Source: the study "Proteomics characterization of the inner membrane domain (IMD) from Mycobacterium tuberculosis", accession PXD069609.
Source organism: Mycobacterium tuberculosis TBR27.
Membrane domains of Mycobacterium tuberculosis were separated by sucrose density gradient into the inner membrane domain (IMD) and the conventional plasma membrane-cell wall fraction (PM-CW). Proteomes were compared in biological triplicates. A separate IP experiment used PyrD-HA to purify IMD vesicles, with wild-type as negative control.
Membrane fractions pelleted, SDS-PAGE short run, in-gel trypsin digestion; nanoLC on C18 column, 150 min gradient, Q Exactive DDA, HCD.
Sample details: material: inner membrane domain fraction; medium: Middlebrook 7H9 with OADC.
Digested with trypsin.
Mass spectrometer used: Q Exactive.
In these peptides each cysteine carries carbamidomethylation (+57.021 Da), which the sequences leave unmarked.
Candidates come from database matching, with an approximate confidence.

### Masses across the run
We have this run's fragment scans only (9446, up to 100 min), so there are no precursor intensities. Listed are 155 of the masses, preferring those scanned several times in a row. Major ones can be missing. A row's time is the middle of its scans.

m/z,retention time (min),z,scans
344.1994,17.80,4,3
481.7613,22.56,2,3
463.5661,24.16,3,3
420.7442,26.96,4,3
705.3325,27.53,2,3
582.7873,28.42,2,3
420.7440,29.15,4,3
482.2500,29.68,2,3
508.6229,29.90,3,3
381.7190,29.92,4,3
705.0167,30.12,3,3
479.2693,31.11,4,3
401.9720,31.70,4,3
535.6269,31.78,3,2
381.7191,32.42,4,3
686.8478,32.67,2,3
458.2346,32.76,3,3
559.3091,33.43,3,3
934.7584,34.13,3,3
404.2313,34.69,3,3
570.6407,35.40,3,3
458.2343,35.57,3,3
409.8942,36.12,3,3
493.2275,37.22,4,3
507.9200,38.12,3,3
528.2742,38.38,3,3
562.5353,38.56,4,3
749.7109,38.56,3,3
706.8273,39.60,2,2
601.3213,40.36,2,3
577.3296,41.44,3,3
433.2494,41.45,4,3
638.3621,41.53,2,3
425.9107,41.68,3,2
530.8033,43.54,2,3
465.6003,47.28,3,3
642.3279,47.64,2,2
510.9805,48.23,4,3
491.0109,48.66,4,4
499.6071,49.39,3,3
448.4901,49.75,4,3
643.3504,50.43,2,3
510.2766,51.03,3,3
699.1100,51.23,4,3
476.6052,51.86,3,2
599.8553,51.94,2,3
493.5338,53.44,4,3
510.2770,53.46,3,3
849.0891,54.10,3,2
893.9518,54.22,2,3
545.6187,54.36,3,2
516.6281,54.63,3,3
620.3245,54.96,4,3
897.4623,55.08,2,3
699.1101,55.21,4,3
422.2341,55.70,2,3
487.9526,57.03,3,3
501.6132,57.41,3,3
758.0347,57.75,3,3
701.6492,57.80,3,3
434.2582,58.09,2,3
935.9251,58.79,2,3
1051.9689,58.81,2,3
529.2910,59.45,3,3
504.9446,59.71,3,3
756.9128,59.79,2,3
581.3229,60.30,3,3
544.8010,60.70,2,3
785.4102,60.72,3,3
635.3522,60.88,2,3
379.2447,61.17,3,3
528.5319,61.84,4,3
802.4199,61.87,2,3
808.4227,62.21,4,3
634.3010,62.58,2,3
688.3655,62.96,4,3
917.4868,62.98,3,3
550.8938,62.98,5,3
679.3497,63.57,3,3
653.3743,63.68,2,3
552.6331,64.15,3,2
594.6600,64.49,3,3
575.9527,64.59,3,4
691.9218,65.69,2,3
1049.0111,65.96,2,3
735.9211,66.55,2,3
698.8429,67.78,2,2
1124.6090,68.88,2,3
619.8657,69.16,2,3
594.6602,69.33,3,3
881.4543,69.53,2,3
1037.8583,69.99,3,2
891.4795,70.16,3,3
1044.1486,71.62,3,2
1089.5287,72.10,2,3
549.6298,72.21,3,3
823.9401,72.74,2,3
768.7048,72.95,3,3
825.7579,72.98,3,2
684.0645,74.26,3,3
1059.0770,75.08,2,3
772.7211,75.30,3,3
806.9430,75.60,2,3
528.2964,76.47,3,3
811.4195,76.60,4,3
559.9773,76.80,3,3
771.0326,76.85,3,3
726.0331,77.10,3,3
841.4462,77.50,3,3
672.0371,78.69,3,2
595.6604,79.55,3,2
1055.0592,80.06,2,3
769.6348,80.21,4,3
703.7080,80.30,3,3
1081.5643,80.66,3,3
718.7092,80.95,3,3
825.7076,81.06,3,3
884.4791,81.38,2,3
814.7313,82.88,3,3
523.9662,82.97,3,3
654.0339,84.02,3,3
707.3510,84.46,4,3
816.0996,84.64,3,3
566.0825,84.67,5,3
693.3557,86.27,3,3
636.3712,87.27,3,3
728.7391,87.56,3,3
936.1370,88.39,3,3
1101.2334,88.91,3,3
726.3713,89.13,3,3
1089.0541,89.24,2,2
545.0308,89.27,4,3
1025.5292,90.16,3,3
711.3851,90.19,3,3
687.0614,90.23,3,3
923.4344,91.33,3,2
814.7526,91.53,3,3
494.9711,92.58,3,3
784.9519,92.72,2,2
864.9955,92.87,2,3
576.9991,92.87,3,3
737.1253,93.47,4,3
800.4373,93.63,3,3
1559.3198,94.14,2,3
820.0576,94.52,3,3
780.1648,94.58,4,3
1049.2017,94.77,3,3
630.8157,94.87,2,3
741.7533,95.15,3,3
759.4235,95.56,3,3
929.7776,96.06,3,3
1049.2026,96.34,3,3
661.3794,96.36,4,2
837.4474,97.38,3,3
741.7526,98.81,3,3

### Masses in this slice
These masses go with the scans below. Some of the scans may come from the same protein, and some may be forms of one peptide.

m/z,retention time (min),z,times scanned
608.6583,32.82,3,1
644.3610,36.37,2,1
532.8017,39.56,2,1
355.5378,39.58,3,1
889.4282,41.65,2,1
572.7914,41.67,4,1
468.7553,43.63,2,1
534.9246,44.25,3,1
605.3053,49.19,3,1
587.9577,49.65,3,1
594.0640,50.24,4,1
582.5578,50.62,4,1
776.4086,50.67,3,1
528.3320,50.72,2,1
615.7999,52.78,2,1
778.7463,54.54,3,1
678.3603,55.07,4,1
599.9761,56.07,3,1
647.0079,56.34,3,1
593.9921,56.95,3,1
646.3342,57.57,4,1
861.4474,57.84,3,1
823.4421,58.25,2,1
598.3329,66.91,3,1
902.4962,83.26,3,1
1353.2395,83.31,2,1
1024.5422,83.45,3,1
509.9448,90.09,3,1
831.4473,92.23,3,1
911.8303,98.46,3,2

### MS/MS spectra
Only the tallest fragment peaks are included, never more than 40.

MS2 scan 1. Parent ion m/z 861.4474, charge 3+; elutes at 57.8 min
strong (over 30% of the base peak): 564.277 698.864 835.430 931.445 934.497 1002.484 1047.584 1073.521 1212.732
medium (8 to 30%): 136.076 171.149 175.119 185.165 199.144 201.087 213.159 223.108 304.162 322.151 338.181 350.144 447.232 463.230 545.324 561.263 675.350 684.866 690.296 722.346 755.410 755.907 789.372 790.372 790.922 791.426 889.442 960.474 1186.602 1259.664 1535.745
Assigned peaks: 175.119 -> y1, 304.162 -> y2, 561.263 -> y4, 789.372 -> y6, 931.445 -> y8, 1002.484 -> y9, 1073.521 -> y10, 1186.602 -> y11, 1535.745 -> y14, 213.159 -> b2, 722.346 -> b6, 835.430 -> b7, 934.497 -> b8, 1047.584 -> b9, 1259.664 -> b11, 698.864 -> b12++, 755.410 -> b13++, 790.922 -> b14++, 185.165 -> a2, 350.144 -> int PDH, 463.230 -> int LPDH, 755.907 -> b13++ 13C, 791.426 -> b14++ 13C
Interpretation: LVDEQHLVLPDHLAAAAVEQEER
Certainty: almost certain
Protein: Probable copper-exporting P-type ATPase V (ctpV, P9WPS3)
Likely co-fragmented peptide: EAEAGGITQHIGAYQVAVDLDGSQR, 3+, precursor 862.43. Ions: 201.087 -> b2, 447.232 -> y4, 675.350 -> y6, 790.372 -> y7, 889.442 -> y8, 960.474 -> y9

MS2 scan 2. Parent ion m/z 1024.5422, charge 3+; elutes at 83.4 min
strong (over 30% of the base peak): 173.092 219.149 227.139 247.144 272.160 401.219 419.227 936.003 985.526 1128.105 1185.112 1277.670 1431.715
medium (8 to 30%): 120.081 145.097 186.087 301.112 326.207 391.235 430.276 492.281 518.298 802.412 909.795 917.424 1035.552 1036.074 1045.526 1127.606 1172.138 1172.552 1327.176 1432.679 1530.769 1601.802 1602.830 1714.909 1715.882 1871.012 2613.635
Assigned peaks: 430.276 -> y4, 802.412 -> y8, 917.424 -> y9, 1045.526 -> y10, 1431.715 -> y14, 1530.769 -> y15, 1601.802 -> y16, 1714.909 -> y17, 1871.012 -> y19, 936.003 -> y19++, 985.526 -> y20++, 1127.606 -> y23++, 1185.112 -> y24++, 1277.670 -> y26++, 1327.176 -> y27++, 173.092 -> b2, 272.160 -> b3, 419.227 -> b4, 518.298 -> b5, 401.219 -> b4-H2O, 145.097 -> a2, 391.235 -> a4, 186.087 -> int GQ, 219.149 -> int VF-CO, 247.144 -> int VF, 301.112 -> int GQD, 120.081 -> immonium F, 1128.105 -> y23++ 13C, 1602.830 -> y16 13C
Interpretation: TAVFVGQDGQVVGVLAVADTVKDDAADVVGR
Certainty: almost certain
Protein: Probable copper-exporting P-type ATPase V (ctpV, P9WPS3)

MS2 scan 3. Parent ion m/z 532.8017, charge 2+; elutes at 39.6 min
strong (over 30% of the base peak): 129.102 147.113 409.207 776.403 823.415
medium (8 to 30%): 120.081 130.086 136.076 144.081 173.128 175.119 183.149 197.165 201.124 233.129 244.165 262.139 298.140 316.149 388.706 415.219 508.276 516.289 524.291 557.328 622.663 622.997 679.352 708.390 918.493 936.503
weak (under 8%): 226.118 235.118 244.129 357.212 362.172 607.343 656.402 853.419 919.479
Assigned peaks: 147.113 -> y1, 262.139 -> y2, 409.207 -> y3, 508.276 -> y4, 607.343 -> y5, 708.390 -> y6, 823.415 -> y7, 936.503 -> y8, 357.212 -> b3, 557.328 -> b5, 656.402 -> b6, 918.493 -> b8, 129.102 -> y1-H2O, 130.086 -> y1-NH3, 244.129 -> y2-H2O, 919.479 -> y8-NH3, 524.291 -> precursor-NH3++, 173.128 -> int TV-CO, 201.124 -> int TV, 298.140 -> int DTV-H2O, 316.149 -> int DTV, 362.172 -> int VFD, 415.219 -> int DTVV, 120.081 -> immonium F
Interpretation: KIDTVVFDK
Certainty: almost certain
Protein: Probable copper-exporting P-type ATPase V (ctpV, P9WPS3)

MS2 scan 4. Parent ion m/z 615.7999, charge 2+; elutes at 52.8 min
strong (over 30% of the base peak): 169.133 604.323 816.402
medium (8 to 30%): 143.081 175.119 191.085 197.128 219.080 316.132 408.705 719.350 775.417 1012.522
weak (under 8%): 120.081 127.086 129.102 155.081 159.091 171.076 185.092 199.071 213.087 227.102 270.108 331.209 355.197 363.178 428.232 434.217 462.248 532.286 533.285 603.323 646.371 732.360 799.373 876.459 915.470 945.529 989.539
Assigned peaks: 175.119 -> y1, 363.178 -> y3, 434.217 -> y4, 604.323 -> y6, 719.350 -> y7, 816.402 -> y8, 408.705 -> y8++, 915.470 -> y9, 1012.522 -> y10, 219.080 -> b2, 316.132 -> b3, 799.373 -> y8-NH3, 191.085 -> a2, 169.133 -> int PV-CO, 185.092 -> int PD-CO, 197.128 -> int PV, 213.087 -> int PD, 270.108 -> int PDG
Interpretation: SMPVPDGLAGMR
Certainty: almost certain
Protein: Uncharacterized RNA pseudouridine synthase Rv1540 (Rv1540, P9WHQ3)

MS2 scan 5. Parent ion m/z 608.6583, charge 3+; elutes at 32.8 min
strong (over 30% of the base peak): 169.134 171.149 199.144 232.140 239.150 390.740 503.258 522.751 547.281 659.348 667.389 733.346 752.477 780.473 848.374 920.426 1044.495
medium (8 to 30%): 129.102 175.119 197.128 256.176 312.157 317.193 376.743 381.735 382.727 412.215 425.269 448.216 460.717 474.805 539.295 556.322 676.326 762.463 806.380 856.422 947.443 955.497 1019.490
Assigned peaks: 175.119 -> y1, 232.140 -> y2, 448.216 -> y4, 547.281 -> y5, 676.326 -> y6, 733.346 -> y7, 848.374 -> y8, 947.443 -> y9, 1044.495 -> y10, 522.751 -> y10++, 256.176 -> b2, 539.295 -> b5, 667.389 -> b6, 780.473 -> b7, 390.740 -> b7++, 239.150 -> b2-NH3, 762.463 -> b7-H2O, 381.735 -> b7-H2O++, 752.477 -> a7, 169.134 -> int PV-CO, 197.128 -> int PV, 312.157 -> int PVD, 412.215 -> int PGEK
Interpretation: VRPGEKIPVDGEVTDGR
Certainty: almost certain
Protein: Probable copper-exporting P-type ATPase V (ctpV, P9WPS3)
Likely co-fragmented peptide: VVVNM(+15.99)GVGEAAR, 2+, precursor 609.32. Ions: 199.144 -> b2, 317.193 -> y3, 503.258 -> y5, 659.348 -> y7, 806.380 -> y8, 920.426 -> y9, 1019.490 -> y10

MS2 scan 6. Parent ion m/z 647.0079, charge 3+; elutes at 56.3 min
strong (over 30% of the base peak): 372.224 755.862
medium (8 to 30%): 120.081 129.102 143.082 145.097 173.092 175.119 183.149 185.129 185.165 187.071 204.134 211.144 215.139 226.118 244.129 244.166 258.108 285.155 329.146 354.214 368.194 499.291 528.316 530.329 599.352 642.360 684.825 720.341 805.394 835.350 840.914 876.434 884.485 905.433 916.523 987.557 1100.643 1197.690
Assigned peaks: 204.134 -> y2, 372.224 -> y4, 528.316 -> y6, 642.360 -> y7, 884.485 -> y9, 173.092 -> b2, 244.129 -> b3, 499.291 -> b6, 129.102 -> y1-H2O, 354.214 -> y4-H2O, 226.118 -> b3-H2O, 368.194 -> b5-H2O, 145.097 -> a2, 258.108 -> int EGA, 285.155 -> int LNG
Interpretation: TAAAALAEEGAVELNGVPAGK
Certainty: highly likely
Protein: Uncharacterized RNA pseudouridine synthase Rv1540 (Rv1540, P9WHQ3)

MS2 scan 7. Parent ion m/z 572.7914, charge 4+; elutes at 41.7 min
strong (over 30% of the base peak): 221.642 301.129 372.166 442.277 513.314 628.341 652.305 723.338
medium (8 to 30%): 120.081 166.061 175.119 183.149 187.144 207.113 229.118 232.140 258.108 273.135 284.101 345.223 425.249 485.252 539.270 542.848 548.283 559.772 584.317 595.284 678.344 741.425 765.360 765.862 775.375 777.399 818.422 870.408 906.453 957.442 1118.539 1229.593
Assigned peaks: 175.119 -> y1, 232.140 -> y2, 345.223 -> y3, 442.277 -> y4, 221.642 -> y4++, 513.314 -> y5, 628.341 -> y6, 741.425 -> y7, 301.129 -> b2, 372.166 -> b3, 485.252 -> b4, 584.317 -> b5, 906.453 -> b8, 1118.539 -> b10, 559.772 -> b10++, 425.249 -> y4-NH3, 765.360 -> b15-H2O++, 273.135 -> a2, 229.118 -> int ID, 765.862 -> b15-H2O++ 13C
Interpretation: YHALVQGHPDPSSGTIDAPIGR
Certainty: almost certain
Protein: Uncharacterized RNA pseudouridine synthase Rv1540 (Rv1540, P9WHQ3)
Likely co-fragmented peptide: STSFAGGFTDR, 2+, precursor 573.26. Ions: 595.284 -> y5, 652.305 -> y6, 723.338 -> y7, 870.408 -> y8, 957.442 -> y9

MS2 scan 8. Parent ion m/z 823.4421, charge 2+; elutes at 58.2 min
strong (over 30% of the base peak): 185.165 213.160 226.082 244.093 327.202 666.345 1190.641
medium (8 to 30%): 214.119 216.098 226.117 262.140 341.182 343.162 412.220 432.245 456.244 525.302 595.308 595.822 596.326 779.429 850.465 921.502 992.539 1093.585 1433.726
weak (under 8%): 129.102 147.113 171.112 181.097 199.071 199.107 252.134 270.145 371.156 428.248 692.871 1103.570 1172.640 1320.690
Assigned peaks: 147.113 -> y1, 262.140 -> y2, 432.245 -> y4, 595.308 -> y5, 666.345 -> y6, 779.429 -> y7, 850.465 -> y8, 921.502 -> y9, 992.539 -> y10, 1093.585 -> y11, 1190.641 -> y12, 595.822 -> y12++, 1433.726 -> y14, 213.160 -> b2, 327.202 -> b3, 456.244 -> b4, 129.102 -> y1-H2O, 1172.640 -> y12-H2O, 185.165 -> a2, 428.248 -> a4, 171.112 -> int GL, 181.097 -> int PT-H2O, 199.107 -> int PT, 214.119 -> int VN, 216.098 -> int NE-CO, 226.082 -> int NE-H2O, 244.093 -> int NE, 252.134 -> int PTA-H2O, 270.145 -> int PTA, 341.182 -> int PTAA, 343.162 -> int VNE, 412.220 -> int PTAAA, 525.302 -> int PTAAAL, 596.326 -> y12++ 13C
Interpretation: IVNEPTAAALAYGLDK
Certainty: almost certain
Protein: Chaperone protein DnaK (dnaK, P9WMJ9)

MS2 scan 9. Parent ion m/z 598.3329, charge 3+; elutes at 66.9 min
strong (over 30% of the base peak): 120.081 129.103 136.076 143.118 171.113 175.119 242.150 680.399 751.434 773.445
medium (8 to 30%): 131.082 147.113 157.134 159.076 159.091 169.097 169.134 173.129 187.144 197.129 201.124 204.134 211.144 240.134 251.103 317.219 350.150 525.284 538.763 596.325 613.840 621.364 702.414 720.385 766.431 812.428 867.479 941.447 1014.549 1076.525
Assigned peaks: 175.119 -> y1, 525.284 -> y5, 596.325 -> y6, 766.431 -> y8, 867.479 -> y9, 1014.549 -> y10, 171.113 -> b2, 242.150 -> b3, 143.118 -> a2, 169.097 -> int PA, 211.144 -> int IP, 240.134 -> int PAA, 120.081 -> immonium F
Interpretation: GLAIPAANAFTAVAGHGVR
Certainty: highly likely
Protein: Probable copper-exporting P-type ATPase V (ctpV, P9WPS3)

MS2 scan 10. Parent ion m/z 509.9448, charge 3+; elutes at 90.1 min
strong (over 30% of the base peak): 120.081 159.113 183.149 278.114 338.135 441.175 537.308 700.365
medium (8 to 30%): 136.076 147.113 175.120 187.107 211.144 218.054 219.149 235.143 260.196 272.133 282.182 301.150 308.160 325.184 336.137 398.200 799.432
Assigned peaks: 147.113 -> y1, 260.196 -> y2, 700.365 -> y5, 799.432 -> y6, 187.107 -> b2, 301.150 -> b3, 398.200 -> b4, 159.113 -> a2, 183.149 -> int PI-CO, 211.144 -> int PI, 278.114 -> int YN, 282.182 -> int PIA, 325.184 -> int NPI, 441.175 -> int YNY, 120.081 -> immonium F, 136.076 -> immonium Y
Interpretation: SVNPIAFVYNYLK
Certainty: almost certain
Protein: Protein translocase subunit SecE (secE, P9WGN7)

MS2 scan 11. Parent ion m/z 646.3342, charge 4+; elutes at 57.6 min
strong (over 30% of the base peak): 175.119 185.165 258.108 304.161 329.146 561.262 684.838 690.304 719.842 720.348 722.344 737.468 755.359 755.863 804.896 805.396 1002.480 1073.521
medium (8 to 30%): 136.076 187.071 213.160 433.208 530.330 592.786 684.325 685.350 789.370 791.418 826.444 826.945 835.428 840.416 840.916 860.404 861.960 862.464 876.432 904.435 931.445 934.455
The same neutral mass as scan 1, at another charge and at about the same time. The peaks in common include scan 1's b7, y1, y2, y4, y6, y8, y9 and y10.
Assigned peaks: 175.119 -> y1, 304.161 -> y2, 433.208 -> y3, 561.262 -> y4, 690.304 -> y5, 789.370 -> y6, 860.404 -> y7, 931.445 -> y8, 1002.480 -> y9, 1073.521 -> y10, 719.842 -> y13++, 213.160 -> b2, 722.344 -> b6, 835.428 -> b7, 826.444 -> b15++, 861.960 -> b16++, 185.165 -> a2, 258.108 -> int EQ, 720.348 -> y13++ 13C, 826.945 -> b15++ 13C, 862.464 -> b16++ 13C
Interpretation: LVDEQHLVLPDHLAAAAVEQEER
Certainty: almost certain
Protein: Probable copper-exporting P-type ATPase V (ctpV, P9WPS3)

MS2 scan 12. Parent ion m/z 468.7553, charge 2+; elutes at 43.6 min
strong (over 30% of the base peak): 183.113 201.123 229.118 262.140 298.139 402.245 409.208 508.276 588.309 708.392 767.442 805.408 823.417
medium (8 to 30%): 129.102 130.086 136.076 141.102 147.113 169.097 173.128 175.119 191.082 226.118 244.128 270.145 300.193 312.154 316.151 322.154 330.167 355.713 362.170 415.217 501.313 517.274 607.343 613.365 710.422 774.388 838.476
Relative to scan 3, the neutral mass is about 128.09 Da lighter. Shared peaks include scan 3's y1, y2, y3, y4, y5, y6 and y7. Shifted by that mass: scan 3's b3 to 229.118 (b2 here).
Assigned peaks: 147.113 -> y1, 262.140 -> y2, 409.208 -> y3, 508.276 -> y4, 607.343 -> y5, 708.392 -> y6, 823.417 -> y7, 229.118 -> b2, 330.167 -> b3, 129.102 -> y1-H2O, 130.086 -> y1-NH3, 244.128 -> y2-H2O, 805.408 -> y7-H2O, 312.154 -> b3-H2O, 201.123 -> a2, 298.139 -> int DTV-H2O, 300.193 -> int TVV, 316.151 -> int DTV, 362.170 -> int VFD, 415.217 -> int DTVV
Interpretation: IDTVVFDK
Certainty: almost certain
Protein: Probable copper-exporting P-type ATPase V (ctpV, P9WPS3) (or a close relative)
Likely co-fragmented peptide: YWADNLR, 2+, precursor 469.23. Ions: 175.119 -> y1, 402.245 -> y3, 517.274 -> y4, 588.309 -> y5, 774.388 -> y6

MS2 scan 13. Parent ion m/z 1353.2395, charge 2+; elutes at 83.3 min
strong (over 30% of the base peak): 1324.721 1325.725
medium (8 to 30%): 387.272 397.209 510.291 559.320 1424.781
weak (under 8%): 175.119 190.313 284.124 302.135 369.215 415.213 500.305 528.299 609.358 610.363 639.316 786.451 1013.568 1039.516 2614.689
Assigned peaks: 175.119 -> y1, 387.272 -> y3, 559.320 -> y5, 786.451 -> y7, 1013.568 -> y9, 1324.721 -> y12, 302.135 -> b3, 415.213 -> b4, 528.299 -> b5, 284.124 -> b3-H2O, 397.209 -> b4-H2O, 510.291 -> b5-H2O, 609.358 -> b6-H2O, 500.305 -> a5, 1325.725 -> y12 13C
Interpretation: EATLLVDGQELLVPVDQVQVGDLVR
Certainty: highly likely
Protein: Probable copper-exporting P-type ATPase V (ctpV, P9WPS3)

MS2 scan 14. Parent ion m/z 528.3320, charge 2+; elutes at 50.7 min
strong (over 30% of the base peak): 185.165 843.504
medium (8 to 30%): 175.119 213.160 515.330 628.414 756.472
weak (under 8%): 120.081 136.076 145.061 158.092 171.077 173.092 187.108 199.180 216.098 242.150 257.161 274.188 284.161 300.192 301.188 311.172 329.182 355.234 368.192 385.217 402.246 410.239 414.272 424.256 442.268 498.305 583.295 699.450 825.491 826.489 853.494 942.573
Assigned peaks: 175.119 -> y1, 274.188 -> y2, 402.246 -> y3, 515.330 -> y4, 628.414 -> y5, 699.450 -> y6, 756.472 -> y7, 843.504 -> y8, 942.573 -> y9, 213.160 -> b2, 300.192 -> b3, 158.092 -> y1-NH3, 257.161 -> y2-NH3, 385.217 -> y3-NH3, 498.305 -> y4-NH3, 825.491 -> y8-H2O, 410.239 -> b5-H2O, 185.165 -> a2, 145.061 -> int SG, 187.108 -> int VS, 216.098 -> int SGA, 242.150 -> int LQ, 329.182 -> int SGAL, 355.234 -> int LLQ, 826.489 -> y8-H2O 13C
Interpretation: LVSGALLQVR
Certainty: almost certain
Protein: Uncharacterized RNA pseudouridine synthase Rv1540 (Rv1540, P9WHQ3)

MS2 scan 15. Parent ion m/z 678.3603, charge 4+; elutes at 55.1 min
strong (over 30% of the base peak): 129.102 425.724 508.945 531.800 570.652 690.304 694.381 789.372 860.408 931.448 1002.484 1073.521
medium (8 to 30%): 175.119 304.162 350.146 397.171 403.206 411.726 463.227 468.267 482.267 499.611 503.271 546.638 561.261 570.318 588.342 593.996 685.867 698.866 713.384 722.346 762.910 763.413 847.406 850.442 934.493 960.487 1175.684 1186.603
Relative to scan 1, the neutral mass is about 128.09 Da heavier. Recurring here: scan 1's y1, y2, y4, y6, y8, y9, y10 and y11. Moved by the same mass, divided by the ion's charge: that scan's b6 to 850.442 (b7 here), b9 to 1175.684 (b10 here), b12++ to 762.910 (b13++ here).
Assigned peaks: 175.119 -> y1, 304.162 -> y2, 561.261 -> y4, 690.304 -> y5, 789.372 -> y6, 860.408 -> y7, 931.448 -> y8, 1002.484 -> y9, 1073.521 -> y10, 1186.603 -> y11, 713.384 -> b6, 850.442 -> b7, 425.724 -> b7++, 482.267 -> b8++, 531.800 -> b9++, 1175.684 -> b10, 588.342 -> b10++, 694.381 -> b12++, 762.910 -> b13++, 508.945 -> b13+++, 546.638 -> b14+++, 570.318 -> b15+++, 593.996 -> b16+++, 685.867 -> b12-NH3++, 350.146 -> int PDH, 463.227 -> int LPDH, 570.652 -> b15+++ 13C, 763.413 -> b13++ 13C
Interpretation: KLVDEQHLVLPDHLAAAAVEQEER
Certainty: almost certain
Protein: Probable copper-exporting P-type ATPase V (ctpV, P9WPS3)

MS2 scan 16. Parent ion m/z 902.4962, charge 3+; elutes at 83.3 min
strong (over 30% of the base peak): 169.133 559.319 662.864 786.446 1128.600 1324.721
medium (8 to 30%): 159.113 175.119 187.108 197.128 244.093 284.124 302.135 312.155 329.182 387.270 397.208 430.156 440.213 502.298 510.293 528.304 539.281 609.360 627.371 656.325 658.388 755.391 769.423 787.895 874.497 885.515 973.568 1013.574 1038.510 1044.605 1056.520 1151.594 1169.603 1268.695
Same neutral mass as scan 13, in a different charge state and at about the same time. Shared peaks include scan 13's b3, b5, y1, y3, y5, y7, y9 and y12.
Assigned peaks: 175.119 -> y1, 387.270 -> y3, 502.298 -> y4, 559.319 -> y5, 658.388 -> y6, 786.446 -> y7, 885.515 -> y8, 1013.574 -> y9, 1128.600 -> y10, 1324.721 -> y12, 662.864 -> y12++, 302.135 -> b3, 528.304 -> b5, 627.371 -> b6, 1056.520 -> b10, 1169.603 -> b11, 769.423 -> y7-NH3, 284.124 -> b3-H2O, 397.208 -> b4-H2O, 510.293 -> b5-H2O, 609.360 -> b6-H2O, 1038.510 -> b10-H2O, 1151.594 -> b11-H2O, 169.133 -> int VP-CO, 197.128 -> int VP, 244.093 -> int DQ, 312.155 -> int PVD, 430.156 -> int DGQE, 440.213 -> int PVDQ, 539.281 -> int PVDQV
Interpretation: EATLLVDGQELLVPVDQVQVGDLVR
Certainty: almost certain
Protein: Probable copper-exporting P-type ATPase V (ctpV, P9WPS3)
Likely co-fragmented peptide: SVANYHLM(+15.99)SDTPENLCYETVSHAVTVAESVIR, 4+, precursor 902.93. Ions: 187.108 -> b2, 874.497 -> y8, 973.568 -> y9, 1044.605 -> y10, 1268.695 -> y12

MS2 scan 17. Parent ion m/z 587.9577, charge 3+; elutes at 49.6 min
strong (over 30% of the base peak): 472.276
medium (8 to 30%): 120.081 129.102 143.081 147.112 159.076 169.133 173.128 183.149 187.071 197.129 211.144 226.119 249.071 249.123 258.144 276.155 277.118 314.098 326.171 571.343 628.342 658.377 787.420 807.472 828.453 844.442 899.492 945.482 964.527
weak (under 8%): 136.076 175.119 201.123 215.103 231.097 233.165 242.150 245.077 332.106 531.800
Assigned peaks: 147.112 -> y1, 276.155 -> y2, 472.276 -> y4, 571.343 -> y5, 658.377 -> y6, 787.420 -> y7, 844.442 -> y8, 945.482 -> y9, 143.081 -> b2, 242.150 -> b3, 129.102 -> y1-H2O, 258.144 -> y2-H2O, 159.076 -> int TG, 169.133 -> int VP-CO, 187.071 -> int GE, 197.129 -> int VP, 215.103 -> int VD, 245.077 -> int DE, 314.098 -> int DES-H2O, 326.171 -> int PVE, 332.106 -> int DES
Interpretation: AAVDESMLTGESVPVEK
Certainty: almost certain
Protein: Probable copper-exporting P-type ATPase V (ctpV, P9WPS3)

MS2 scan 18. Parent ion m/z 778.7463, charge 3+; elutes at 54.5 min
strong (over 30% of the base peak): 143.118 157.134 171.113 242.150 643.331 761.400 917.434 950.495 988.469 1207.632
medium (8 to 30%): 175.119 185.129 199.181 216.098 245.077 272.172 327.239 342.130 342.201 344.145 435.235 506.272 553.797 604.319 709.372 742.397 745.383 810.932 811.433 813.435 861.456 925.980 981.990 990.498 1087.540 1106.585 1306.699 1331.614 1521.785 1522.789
Assigned peaks: 175.119 -> y1, 272.172 -> y2, 435.235 -> y3, 506.272 -> y4, 643.331 -> y5, 742.397 -> y6, 950.495 -> y8, 1106.585 -> y10, 553.797 -> y10++, 1207.632 -> y11, 604.319 -> y11++, 1306.699 -> y12, 810.932 -> y15++, 861.456 -> y16++, 925.980 -> y17++, 990.498 -> y18++, 171.113 -> b2, 242.150 -> b3, 813.435 -> b8, 1521.785 -> b15, 761.400 -> b15++, 709.372 -> y13-NH3++, 981.990 -> y18-NH3++, 143.118 -> a2, 157.134 -> int AI-CO, 185.129 -> int AI, 216.098 -> int SQ, 811.433 -> y15++ 13C, 1522.789 -> b15 13C
Interpretation: AVAIEETVSQVTGVHAVHAYPR
Certainty: almost certain
Protein: Probable copper-exporting P-type ATPase V (ctpV, P9WPS3)
Likely co-fragmented peptide: LLDEVAGDAEAVAER, 2+, precursor 779.39. Ions: 342.201 -> b3, 745.383 -> y7, 917.434 -> y9, 988.469 -> y10, 1087.540 -> y11, 1331.614 -> y13

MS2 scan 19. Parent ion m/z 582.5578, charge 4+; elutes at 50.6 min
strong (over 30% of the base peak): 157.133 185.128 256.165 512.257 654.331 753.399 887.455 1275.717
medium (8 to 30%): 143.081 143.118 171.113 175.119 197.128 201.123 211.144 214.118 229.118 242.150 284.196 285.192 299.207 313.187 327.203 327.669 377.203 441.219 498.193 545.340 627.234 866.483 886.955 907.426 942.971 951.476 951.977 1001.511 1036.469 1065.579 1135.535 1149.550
Assigned peaks: 175.119 -> y1, 441.219 -> y3, 512.257 -> y4, 654.331 -> y6, 327.669 -> y6++, 753.399 -> y7, 377.203 -> y7++, 866.483 -> y8, 1065.579 -> y11, 1275.717 -> y13, 886.955 -> y18++, 951.476 -> y19++, 185.128 -> b2, 256.165 -> b3, 327.203 -> b4, 1149.550 -> b12, 942.971 -> y19-NH3++, 157.133 -> a2, 299.207 -> a4, 143.081 -> int AA, 143.118 -> int AV-CO, 171.113 -> int AV, 201.123 -> int VE-CO, 211.144 -> int PI, 214.118 -> int AAA, 229.118 -> int VE, 242.150 -> int AAV, 284.196 -> int AIV, 313.187 -> int AAAV, 887.455 -> y18++ 13C, 951.977 -> y19++ 13C
Interpretation: LAAAVESGSEHPIGAAIVAAAHER
Certainty: almost certain
Protein: Probable copper-exporting P-type ATPase V (ctpV, P9WPS3)

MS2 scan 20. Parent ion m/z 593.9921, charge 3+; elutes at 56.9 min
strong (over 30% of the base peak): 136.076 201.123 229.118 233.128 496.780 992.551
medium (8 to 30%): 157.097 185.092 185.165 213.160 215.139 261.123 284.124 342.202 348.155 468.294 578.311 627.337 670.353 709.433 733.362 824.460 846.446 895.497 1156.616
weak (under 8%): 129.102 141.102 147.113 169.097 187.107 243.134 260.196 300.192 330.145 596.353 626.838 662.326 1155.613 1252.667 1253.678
Assigned peaks: 147.113 -> y1, 260.196 -> y2, 468.294 -> y4, 596.353 -> y5, 709.433 -> y6, 824.460 -> y7, 895.497 -> y8, 992.551 -> y9, 496.780 -> y9++, 1155.613 -> y10, 578.311 -> y10++, 1252.667 -> y11, 626.838 -> y11++, 670.353 -> y12++, 229.118 -> b2, 342.202 -> b3, 129.102 -> y1-H2O, 201.123 -> a2, 141.102 -> int PA-CO, 157.097 -> int SP-CO, 169.097 -> int PA, 185.092 -> int SP, 185.165 -> int IV-CO, 187.107 -> int VS, 213.160 -> int IV, 215.139 -> int EI-CO, 233.128 -> int PY-CO, 243.134 -> int EI, 261.123 -> int PY, 284.124 -> int PAD, 300.192 -> int IVS, 330.145 -> int SPY-H2O, 348.155 -> int SPY, 662.326 -> int PADLQH, 136.076 -> immonium Y, 627.337 -> y11++ 13C, 1156.616 -> y10 13C, 1253.678 -> y11 13C
Interpretation: VEIVSPYPADLQHALK
Certainty: almost certain
Protein: Uncharacterized RNA pseudouridine synthase Rv1540 (Rv1540, P9WHQ3)

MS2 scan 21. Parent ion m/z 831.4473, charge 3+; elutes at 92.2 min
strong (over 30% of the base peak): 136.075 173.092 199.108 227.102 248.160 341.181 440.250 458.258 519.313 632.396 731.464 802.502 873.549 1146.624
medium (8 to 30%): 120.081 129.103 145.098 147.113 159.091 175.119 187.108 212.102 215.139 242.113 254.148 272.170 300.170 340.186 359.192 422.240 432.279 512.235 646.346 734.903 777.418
Assigned peaks: 147.113 -> y1, 248.160 -> y2, 432.279 -> y4, 519.313 -> y5, 632.396 -> y6, 731.464 -> y7, 802.502 -> y8, 873.549 -> y9, 1146.624 -> y12, 173.092 -> b2, 359.192 -> b4, 458.258 -> b5, 129.103 -> y1-H2O, 734.903 -> y15-NH3++, 242.113 -> b3-H2O, 341.181 -> b4-H2O, 440.250 -> b5-H2O, 145.098 -> a2, 187.108 -> int SV, 199.108 -> int PE-CO, 215.139 -> int IT, 227.102 -> int PE, 272.170 -> int IW-CO, 300.170 -> int IW, 340.186 -> int PEL, 512.235 -> int PELGD, 136.075 -> immonium Y, 159.091 -> immonium W
Interpretation: TASVVIWYSPELGDTAAVLSAITK
Certainty: almost certain
Protein: Probable copper-exporting P-type ATPase V (ctpV, P9WPS3)

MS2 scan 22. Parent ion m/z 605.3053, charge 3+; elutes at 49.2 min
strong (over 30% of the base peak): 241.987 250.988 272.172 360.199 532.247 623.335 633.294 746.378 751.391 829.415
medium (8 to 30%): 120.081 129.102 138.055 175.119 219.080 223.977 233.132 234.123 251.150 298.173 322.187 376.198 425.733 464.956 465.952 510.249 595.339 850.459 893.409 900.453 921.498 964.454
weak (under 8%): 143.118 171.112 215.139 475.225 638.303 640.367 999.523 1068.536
Assigned peaks: 175.119 -> y1, 360.199 -> y3, 475.225 -> y4, 532.247 -> y5, 633.294 -> y6, 746.378 -> y7, 893.409 -> y8, 964.454 -> y9, 251.150 -> b2, 322.187 -> b3, 510.249 -> b5, 623.335 -> b6, 751.391 -> b7, 376.198 -> b7++, 850.459 -> b8, 425.733 -> b8++, 921.498 -> b9, 1068.536 -> b10, 829.415 -> y8-CH4SO, 900.453 -> y9-CH4SO, 999.523 -> y10-CH4SO, 595.339 -> a6, 143.118 -> int GL-CO, 171.112 -> int GL, 215.139 -> int IT, 219.080 -> int AM(+15.99)
Interpretation: LHAMGLQVAM(+15.99)ITGDNAR
Certainty: almost certain
Protein: Probable copper-exporting P-type ATPase V (ctpV, P9WPS3)

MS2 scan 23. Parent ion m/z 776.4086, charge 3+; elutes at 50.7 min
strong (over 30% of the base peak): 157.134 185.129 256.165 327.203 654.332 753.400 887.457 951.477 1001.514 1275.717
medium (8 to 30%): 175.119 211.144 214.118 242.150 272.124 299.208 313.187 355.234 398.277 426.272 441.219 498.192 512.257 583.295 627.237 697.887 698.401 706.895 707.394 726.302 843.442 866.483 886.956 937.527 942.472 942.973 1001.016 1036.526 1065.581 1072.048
The same neutral mass as scan 19, in a different charge state and at about the same time. Shared peaks include scan 19's y4, y6, y7, y8, y11, y13, y18++ and y19++.
Assigned peaks: 175.119 -> y1, 441.219 -> y3, 512.257 -> y4, 583.295 -> y5, 654.332 -> y6, 753.400 -> y7, 866.483 -> y8, 937.527 -> y9, 1065.581 -> y11, 1275.717 -> y13, 706.895 -> y14++, 843.442 -> y17++, 886.956 -> y18++, 951.477 -> y19++, 1001.016 -> y20++, 1036.526 -> y21++, 1072.048 -> y22++, 185.129 -> b2, 256.165 -> b3, 327.203 -> b4, 426.272 -> b5, 697.887 -> y14-H2O++, 942.472 -> y19-H2O++, 942.973 -> y19-NH3++, 157.134 -> a2, 299.208 -> a4, 398.277 -> a5, 211.144 -> int PI, 214.118 -> int AAA, 242.150 -> int AAV, 313.187 -> int AAAV, 355.234 -> int AAIV, 707.394 -> y14++ 13C, 887.457 -> y18++ 13C, 1001.514 -> y20++ 13C
Interpretation: LAAAVESGSEHPIGAAIVAAAHER
Certainty: almost certain
Protein: Probable copper-exporting P-type ATPase V (ctpV, P9WPS3)

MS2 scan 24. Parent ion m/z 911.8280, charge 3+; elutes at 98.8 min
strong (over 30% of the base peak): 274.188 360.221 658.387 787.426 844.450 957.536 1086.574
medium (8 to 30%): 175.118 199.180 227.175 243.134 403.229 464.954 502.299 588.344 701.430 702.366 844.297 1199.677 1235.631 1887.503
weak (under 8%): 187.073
Assigned peaks: 175.118 -> y1, 274.188 -> y2, 403.229 -> y3, 502.299 -> y4, 658.387 -> y6, 787.426 -> y7, 844.450 -> y8, 957.536 -> y9, 1086.574 -> y10, 1199.677 -> y11, 227.175 -> b2, 588.344 -> b5, 701.430 -> b6, 1235.631 -> b12, 199.180 -> a2, 187.073 -> int GE, 243.134 -> int LE
Interpretation: ILVFDLGGGTFDVSLLEIGEGVVEVR
Certainty: almost certain
Protein: Chaperone protein DnaK (dnaK, P9WMJ9)

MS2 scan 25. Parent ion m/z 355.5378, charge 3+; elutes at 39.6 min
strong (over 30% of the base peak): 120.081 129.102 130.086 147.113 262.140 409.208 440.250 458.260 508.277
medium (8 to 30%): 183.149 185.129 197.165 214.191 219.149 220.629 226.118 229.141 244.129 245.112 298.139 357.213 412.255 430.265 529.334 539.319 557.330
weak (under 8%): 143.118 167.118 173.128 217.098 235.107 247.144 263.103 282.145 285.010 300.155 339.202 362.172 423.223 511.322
The same neutral mass as scan 3, at another charge and at about the same time. Recurring here: scan 3's b3, b5, y1, y2, y3 and y4.
Assigned peaks: 147.113 -> y1, 262.140 -> y2, 409.208 -> y3, 508.277 -> y4, 357.213 -> b3, 458.260 -> b4, 557.330 -> b5, 129.102 -> y1-H2O, 130.086 -> y1-NH3, 244.129 -> y2-H2O, 245.112 -> y2-NH3, 339.202 -> b3-H2O, 440.250 -> b4-H2O, 220.629 -> b4-H2O++, 539.319 -> b5-H2O, 214.191 -> a2, 430.265 -> a4, 529.334 -> a5, 219.149 -> int VF-CO, 235.107 -> int FD-CO, 247.144 -> int VF, 263.103 -> int FD, 362.172 -> int VFD, 120.081 -> immonium F
Interpretation: KIDTVVFDK
Certainty: almost certain
Protein: Probable copper-exporting P-type ATPase V (ctpV, P9WPS3)

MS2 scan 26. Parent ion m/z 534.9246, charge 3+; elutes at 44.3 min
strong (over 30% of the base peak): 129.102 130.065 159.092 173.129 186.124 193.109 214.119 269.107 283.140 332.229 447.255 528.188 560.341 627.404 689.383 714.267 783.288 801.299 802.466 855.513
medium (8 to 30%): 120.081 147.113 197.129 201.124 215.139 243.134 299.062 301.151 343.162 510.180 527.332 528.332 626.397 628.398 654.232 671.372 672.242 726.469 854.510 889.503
Assigned peaks: 147.113 -> y1, 332.229 -> y3, 447.255 -> y4, 560.341 -> y5, 689.383 -> y6, 802.466 -> y7, 889.503 -> y8, 269.107 -> b2, 528.188 -> b5, 714.267 -> b6, 801.299 -> b7, 129.102 -> y1-H2O, 671.372 -> y6-H2O, 510.180 -> b5-H2O, 783.288 -> b7-H2O, 173.129 -> int SI-CO, 186.124 -> int GK, 201.124 -> int SI, 215.139 -> int IE-CO, 243.134 -> int IE, 301.151 -> int DGK, 159.092 -> immonium W
Interpretation: HMGSDWSIEIDGKK
Certainty: almost certain
Protein: Chaperone protein DnaK (dnaK, P9WMJ9)

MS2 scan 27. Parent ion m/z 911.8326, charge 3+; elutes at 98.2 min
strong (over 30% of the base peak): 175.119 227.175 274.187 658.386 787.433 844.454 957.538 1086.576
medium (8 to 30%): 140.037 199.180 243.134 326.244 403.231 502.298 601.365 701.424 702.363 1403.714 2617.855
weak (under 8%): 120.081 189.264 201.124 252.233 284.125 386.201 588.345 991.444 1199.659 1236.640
Same precursor as scan 24. Shared peaks include that scan's y3, y4, y6, y7, y8, y9, y10 and y11.
Assigned peaks: 175.119 -> y1, 274.187 -> y2, 403.231 -> y3, 502.298 -> y4, 601.365 -> y5, 658.386 -> y6, 787.433 -> y7, 844.454 -> y8, 957.538 -> y9, 1086.576 -> y10, 1199.659 -> y11, 227.175 -> b2, 326.244 -> b3, 588.345 -> b5, 701.424 -> b6, 386.201 -> y3-NH3, 1403.714 -> b14-H2O, 199.180 -> a2, 201.124 -> int SL, 243.134 -> int LE, 120.081 -> immonium F
Interpretation: ILVFDLGGGTFDVSLLEIGEGVVEVR
Certainty: almost certain
Protein: Chaperone protein DnaK (dnaK, P9WMJ9)

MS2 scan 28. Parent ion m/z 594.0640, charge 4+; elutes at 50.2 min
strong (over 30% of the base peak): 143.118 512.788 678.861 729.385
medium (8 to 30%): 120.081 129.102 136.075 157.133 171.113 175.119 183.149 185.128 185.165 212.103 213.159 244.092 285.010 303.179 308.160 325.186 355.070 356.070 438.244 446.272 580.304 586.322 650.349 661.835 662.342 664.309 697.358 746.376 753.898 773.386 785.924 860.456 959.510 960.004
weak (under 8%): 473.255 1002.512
Assigned peaks: 175.119 -> y1, 303.179 -> y2, 746.376 -> y6, 580.304 -> y10++, 661.835 -> y11++, 697.358 -> y12++, 753.898 -> y13++, 860.456 -> y16++, 959.510 -> y18++, 213.159 -> b2, 185.165 -> a2, 136.075 -> immonium Y, 662.342 -> y11++ 13C, 960.004 -> y18++ 13C
Interpretation: IVNEPTAAALAYGLDKGEKEQR
Certainty: highly likely
Protein: Chaperone protein DnaK (dnaK, P9WMJ9)

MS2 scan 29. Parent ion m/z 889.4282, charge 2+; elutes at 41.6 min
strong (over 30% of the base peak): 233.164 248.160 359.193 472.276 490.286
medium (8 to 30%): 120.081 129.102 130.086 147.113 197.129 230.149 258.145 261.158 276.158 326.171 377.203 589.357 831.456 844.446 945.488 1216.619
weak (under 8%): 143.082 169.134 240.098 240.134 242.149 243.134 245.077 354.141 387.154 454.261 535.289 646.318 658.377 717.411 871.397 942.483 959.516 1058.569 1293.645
Relative to scan 17, the neutral mass is about 15.99 Da heavier. The peaks in common include that scan's b2, b3, y1, y2, y4, y6, y8 and y9.
Assigned peaks: 147.113 -> y1, 276.158 -> y2, 472.276 -> y4, 658.377 -> y6, 844.446 -> y8, 945.488 -> y9, 1058.569 -> y10, 143.082 -> b2, 242.149 -> b3, 129.102 -> y1-H2O, 130.086 -> y1-NH3, 258.145 -> y2-H2O, 454.261 -> y4-H2O, 326.171 -> int PVE
Interpretation: AAVDESM(+15.99)LTGESVPVEK
Certainty: almost certain
Protein: Probable copper-exporting P-type ATPase V (ctpV, P9WPS3)

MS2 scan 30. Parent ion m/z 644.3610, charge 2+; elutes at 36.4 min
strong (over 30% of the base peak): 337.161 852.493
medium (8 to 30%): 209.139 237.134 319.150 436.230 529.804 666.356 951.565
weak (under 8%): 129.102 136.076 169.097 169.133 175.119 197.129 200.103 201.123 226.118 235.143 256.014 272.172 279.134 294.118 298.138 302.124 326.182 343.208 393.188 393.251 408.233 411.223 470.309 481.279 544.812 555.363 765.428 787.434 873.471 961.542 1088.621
Assigned peaks: 175.119 -> y1, 343.208 -> y3, 555.363 -> y5, 852.493 -> y8, 951.565 -> y9, 1088.621 -> y10, 544.812 -> y10++, 200.103 -> b2, 337.161 -> b3, 436.230 -> b4, 326.182 -> y3-NH3, 319.150 -> b3-H2O, 408.233 -> a4, 169.097 -> int PA, 169.133 -> int VP-CO, 197.129 -> int VP, 209.139 -> int HV-CO, 237.134 -> int HV, 298.138 -> int PAE, 411.223 -> int PAEL
Interpretation: AQHVPAELVPAR
Certainty: almost certain
Protein: Probable copper-exporting P-type ATPase V (ctpV, P9WPS3)

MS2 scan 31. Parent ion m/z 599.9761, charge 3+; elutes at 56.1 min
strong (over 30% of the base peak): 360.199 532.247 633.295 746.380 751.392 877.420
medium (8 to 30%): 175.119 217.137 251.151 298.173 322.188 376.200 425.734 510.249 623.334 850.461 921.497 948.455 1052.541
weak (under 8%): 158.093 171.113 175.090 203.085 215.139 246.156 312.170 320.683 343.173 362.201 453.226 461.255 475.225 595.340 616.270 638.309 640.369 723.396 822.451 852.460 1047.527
Compared with scan 22, the neutral mass is about 15.99 Da lighter. Recurring here: that scan's b8++, b9, y1, y3, y4, y5, y6 and y7. Moved by the same mass: scan 22's b10 to 1052.541, y8 to 877.420, y9 to 948.455.
Assigned peaks: 175.119 -> y1, 246.156 -> y2, 360.199 -> y3, 475.225 -> y4, 532.247 -> y5, 633.295 -> y6, 746.380 -> y7, 877.420 -> y8, 948.455 -> y9, 1047.527 -> y10, 251.151 -> b2, 322.188 -> b3, 453.226 -> b4, 510.249 -> b5, 623.334 -> b6, 312.170 -> b6++, 751.392 -> b7, 376.200 -> b7++, 850.461 -> b8, 425.734 -> b8++, 921.497 -> b9, 461.255 -> b9++, 1052.541 -> b10, 158.093 -> y1-NH3, 343.173 -> y3-NH3, 616.270 -> y6-NH3, 595.340 -> a6, 723.396 -> a7, 171.113 -> int GL, 175.090 -> int AM-CO, 203.085 -> int AM, 215.139 -> int IT
Interpretation: LHAMGLQVAMITGDNAR
Certainty: almost certain
Protein: Probable copper-exporting P-type ATPase V (ctpV, P9WPS3)

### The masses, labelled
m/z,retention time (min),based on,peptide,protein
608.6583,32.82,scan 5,VRPGEKIPVDGEVTDGR,ctpV
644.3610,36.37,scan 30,AQHVPAELVPAR,ctpV
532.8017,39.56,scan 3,KIDTVVFDK,ctpV
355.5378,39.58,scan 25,KIDTVVFDK,ctpV
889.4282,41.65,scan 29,AAVDESM(+15.99)LTGESVPVEK,ctpV
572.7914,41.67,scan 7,YHALVQGHPDPSSGTIDAPIGR,Rv1540
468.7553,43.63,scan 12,IDTVVFDK,ctpV (or a close relative)
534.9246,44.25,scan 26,HMGSDWSIEIDGKK,dnaK
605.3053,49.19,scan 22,LHAMGLQVAM(+15.99)ITGDNAR,ctpV
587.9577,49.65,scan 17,AAVDESMLTGESVPVEK,ctpV
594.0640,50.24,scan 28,IVNEPTAAALAYGLDKGEKEQR,dnaK
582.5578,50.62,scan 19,LAAAVESGSEHPIGAAIVAAAHER,ctpV
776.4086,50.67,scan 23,LAAAVESGSEHPIGAAIVAAAHER,ctpV
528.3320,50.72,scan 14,LVSGALLQVR,Rv1540
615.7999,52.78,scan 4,SMPVPDGLAGMR,Rv1540
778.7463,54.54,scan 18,AVAIEETVSQVTGVHAVHAYPR,ctpV
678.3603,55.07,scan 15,KLVDEQHLVLPDHLAAAAVEQEER,ctpV
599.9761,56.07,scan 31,LHAMGLQVAMITGDNAR,ctpV
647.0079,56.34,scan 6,TAAAALAEEGAVELNGVPAGK,Rv1540
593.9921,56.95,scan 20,VEIVSPYPADLQHALK,Rv1540
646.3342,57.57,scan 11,LVDEQHLVLPDHLAAAAVEQEER,ctpV
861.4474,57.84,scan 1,LVDEQHLVLPDHLAAAAVEQEER,ctpV
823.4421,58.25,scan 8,IVNEPTAAALAYGLDK,dnaK
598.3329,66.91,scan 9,GLAIPAANAFTAVAGHGVR,ctpV
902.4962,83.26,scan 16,EATLLVDGQELLVPVDQVQVGDLVR,ctpV
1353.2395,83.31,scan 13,EATLLVDGQELLVPVDQVQVGDLVR,ctpV
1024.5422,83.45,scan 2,TAVFVGQDGQVVGVLAVADTVKDDAADVVGR,ctpV
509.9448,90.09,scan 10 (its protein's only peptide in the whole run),SVNPIAFVYNYLK,secE (rests on one peptide)
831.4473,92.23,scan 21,TASVVIWYSPELGDTAAVLSAITK,ctpV
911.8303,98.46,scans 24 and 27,ILVFDLGGGTFDVSLLEIGEGVVEVR,dnaK

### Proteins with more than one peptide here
- Scans 1, 2, 3, 5, 9, 11, 12, 13, 15, 16, 17, 18, 19, 21, 22, 23, 25, 29, 30 and 31: 14 peptides of Probable copper-exporting P-type ATPase V (ctpV, P9WPS3). These scans cover residues 15-72, 263-321, 453-461, 489-531, 545-568 and 571-618 of its 770 residues. 1 of the peptides could also come from a close relative.
- Scans 4, 6, 7, 14 and 20: 5 peptides of Uncharacterized RNA pseudouridine synthase Rv1540 (Rv1540, P9WHQ3). These scans cover residues 5-16, 30-50, 54-63, 171-192 and 287-302 of its 308 residues.
- Scans 8, 24, 26, 27 and 28: 4 peptides of Chaperone protein DnaK (dnaK, P9WMJ9). These scans cover residues 72-85 and 144-191 of its 625 residues.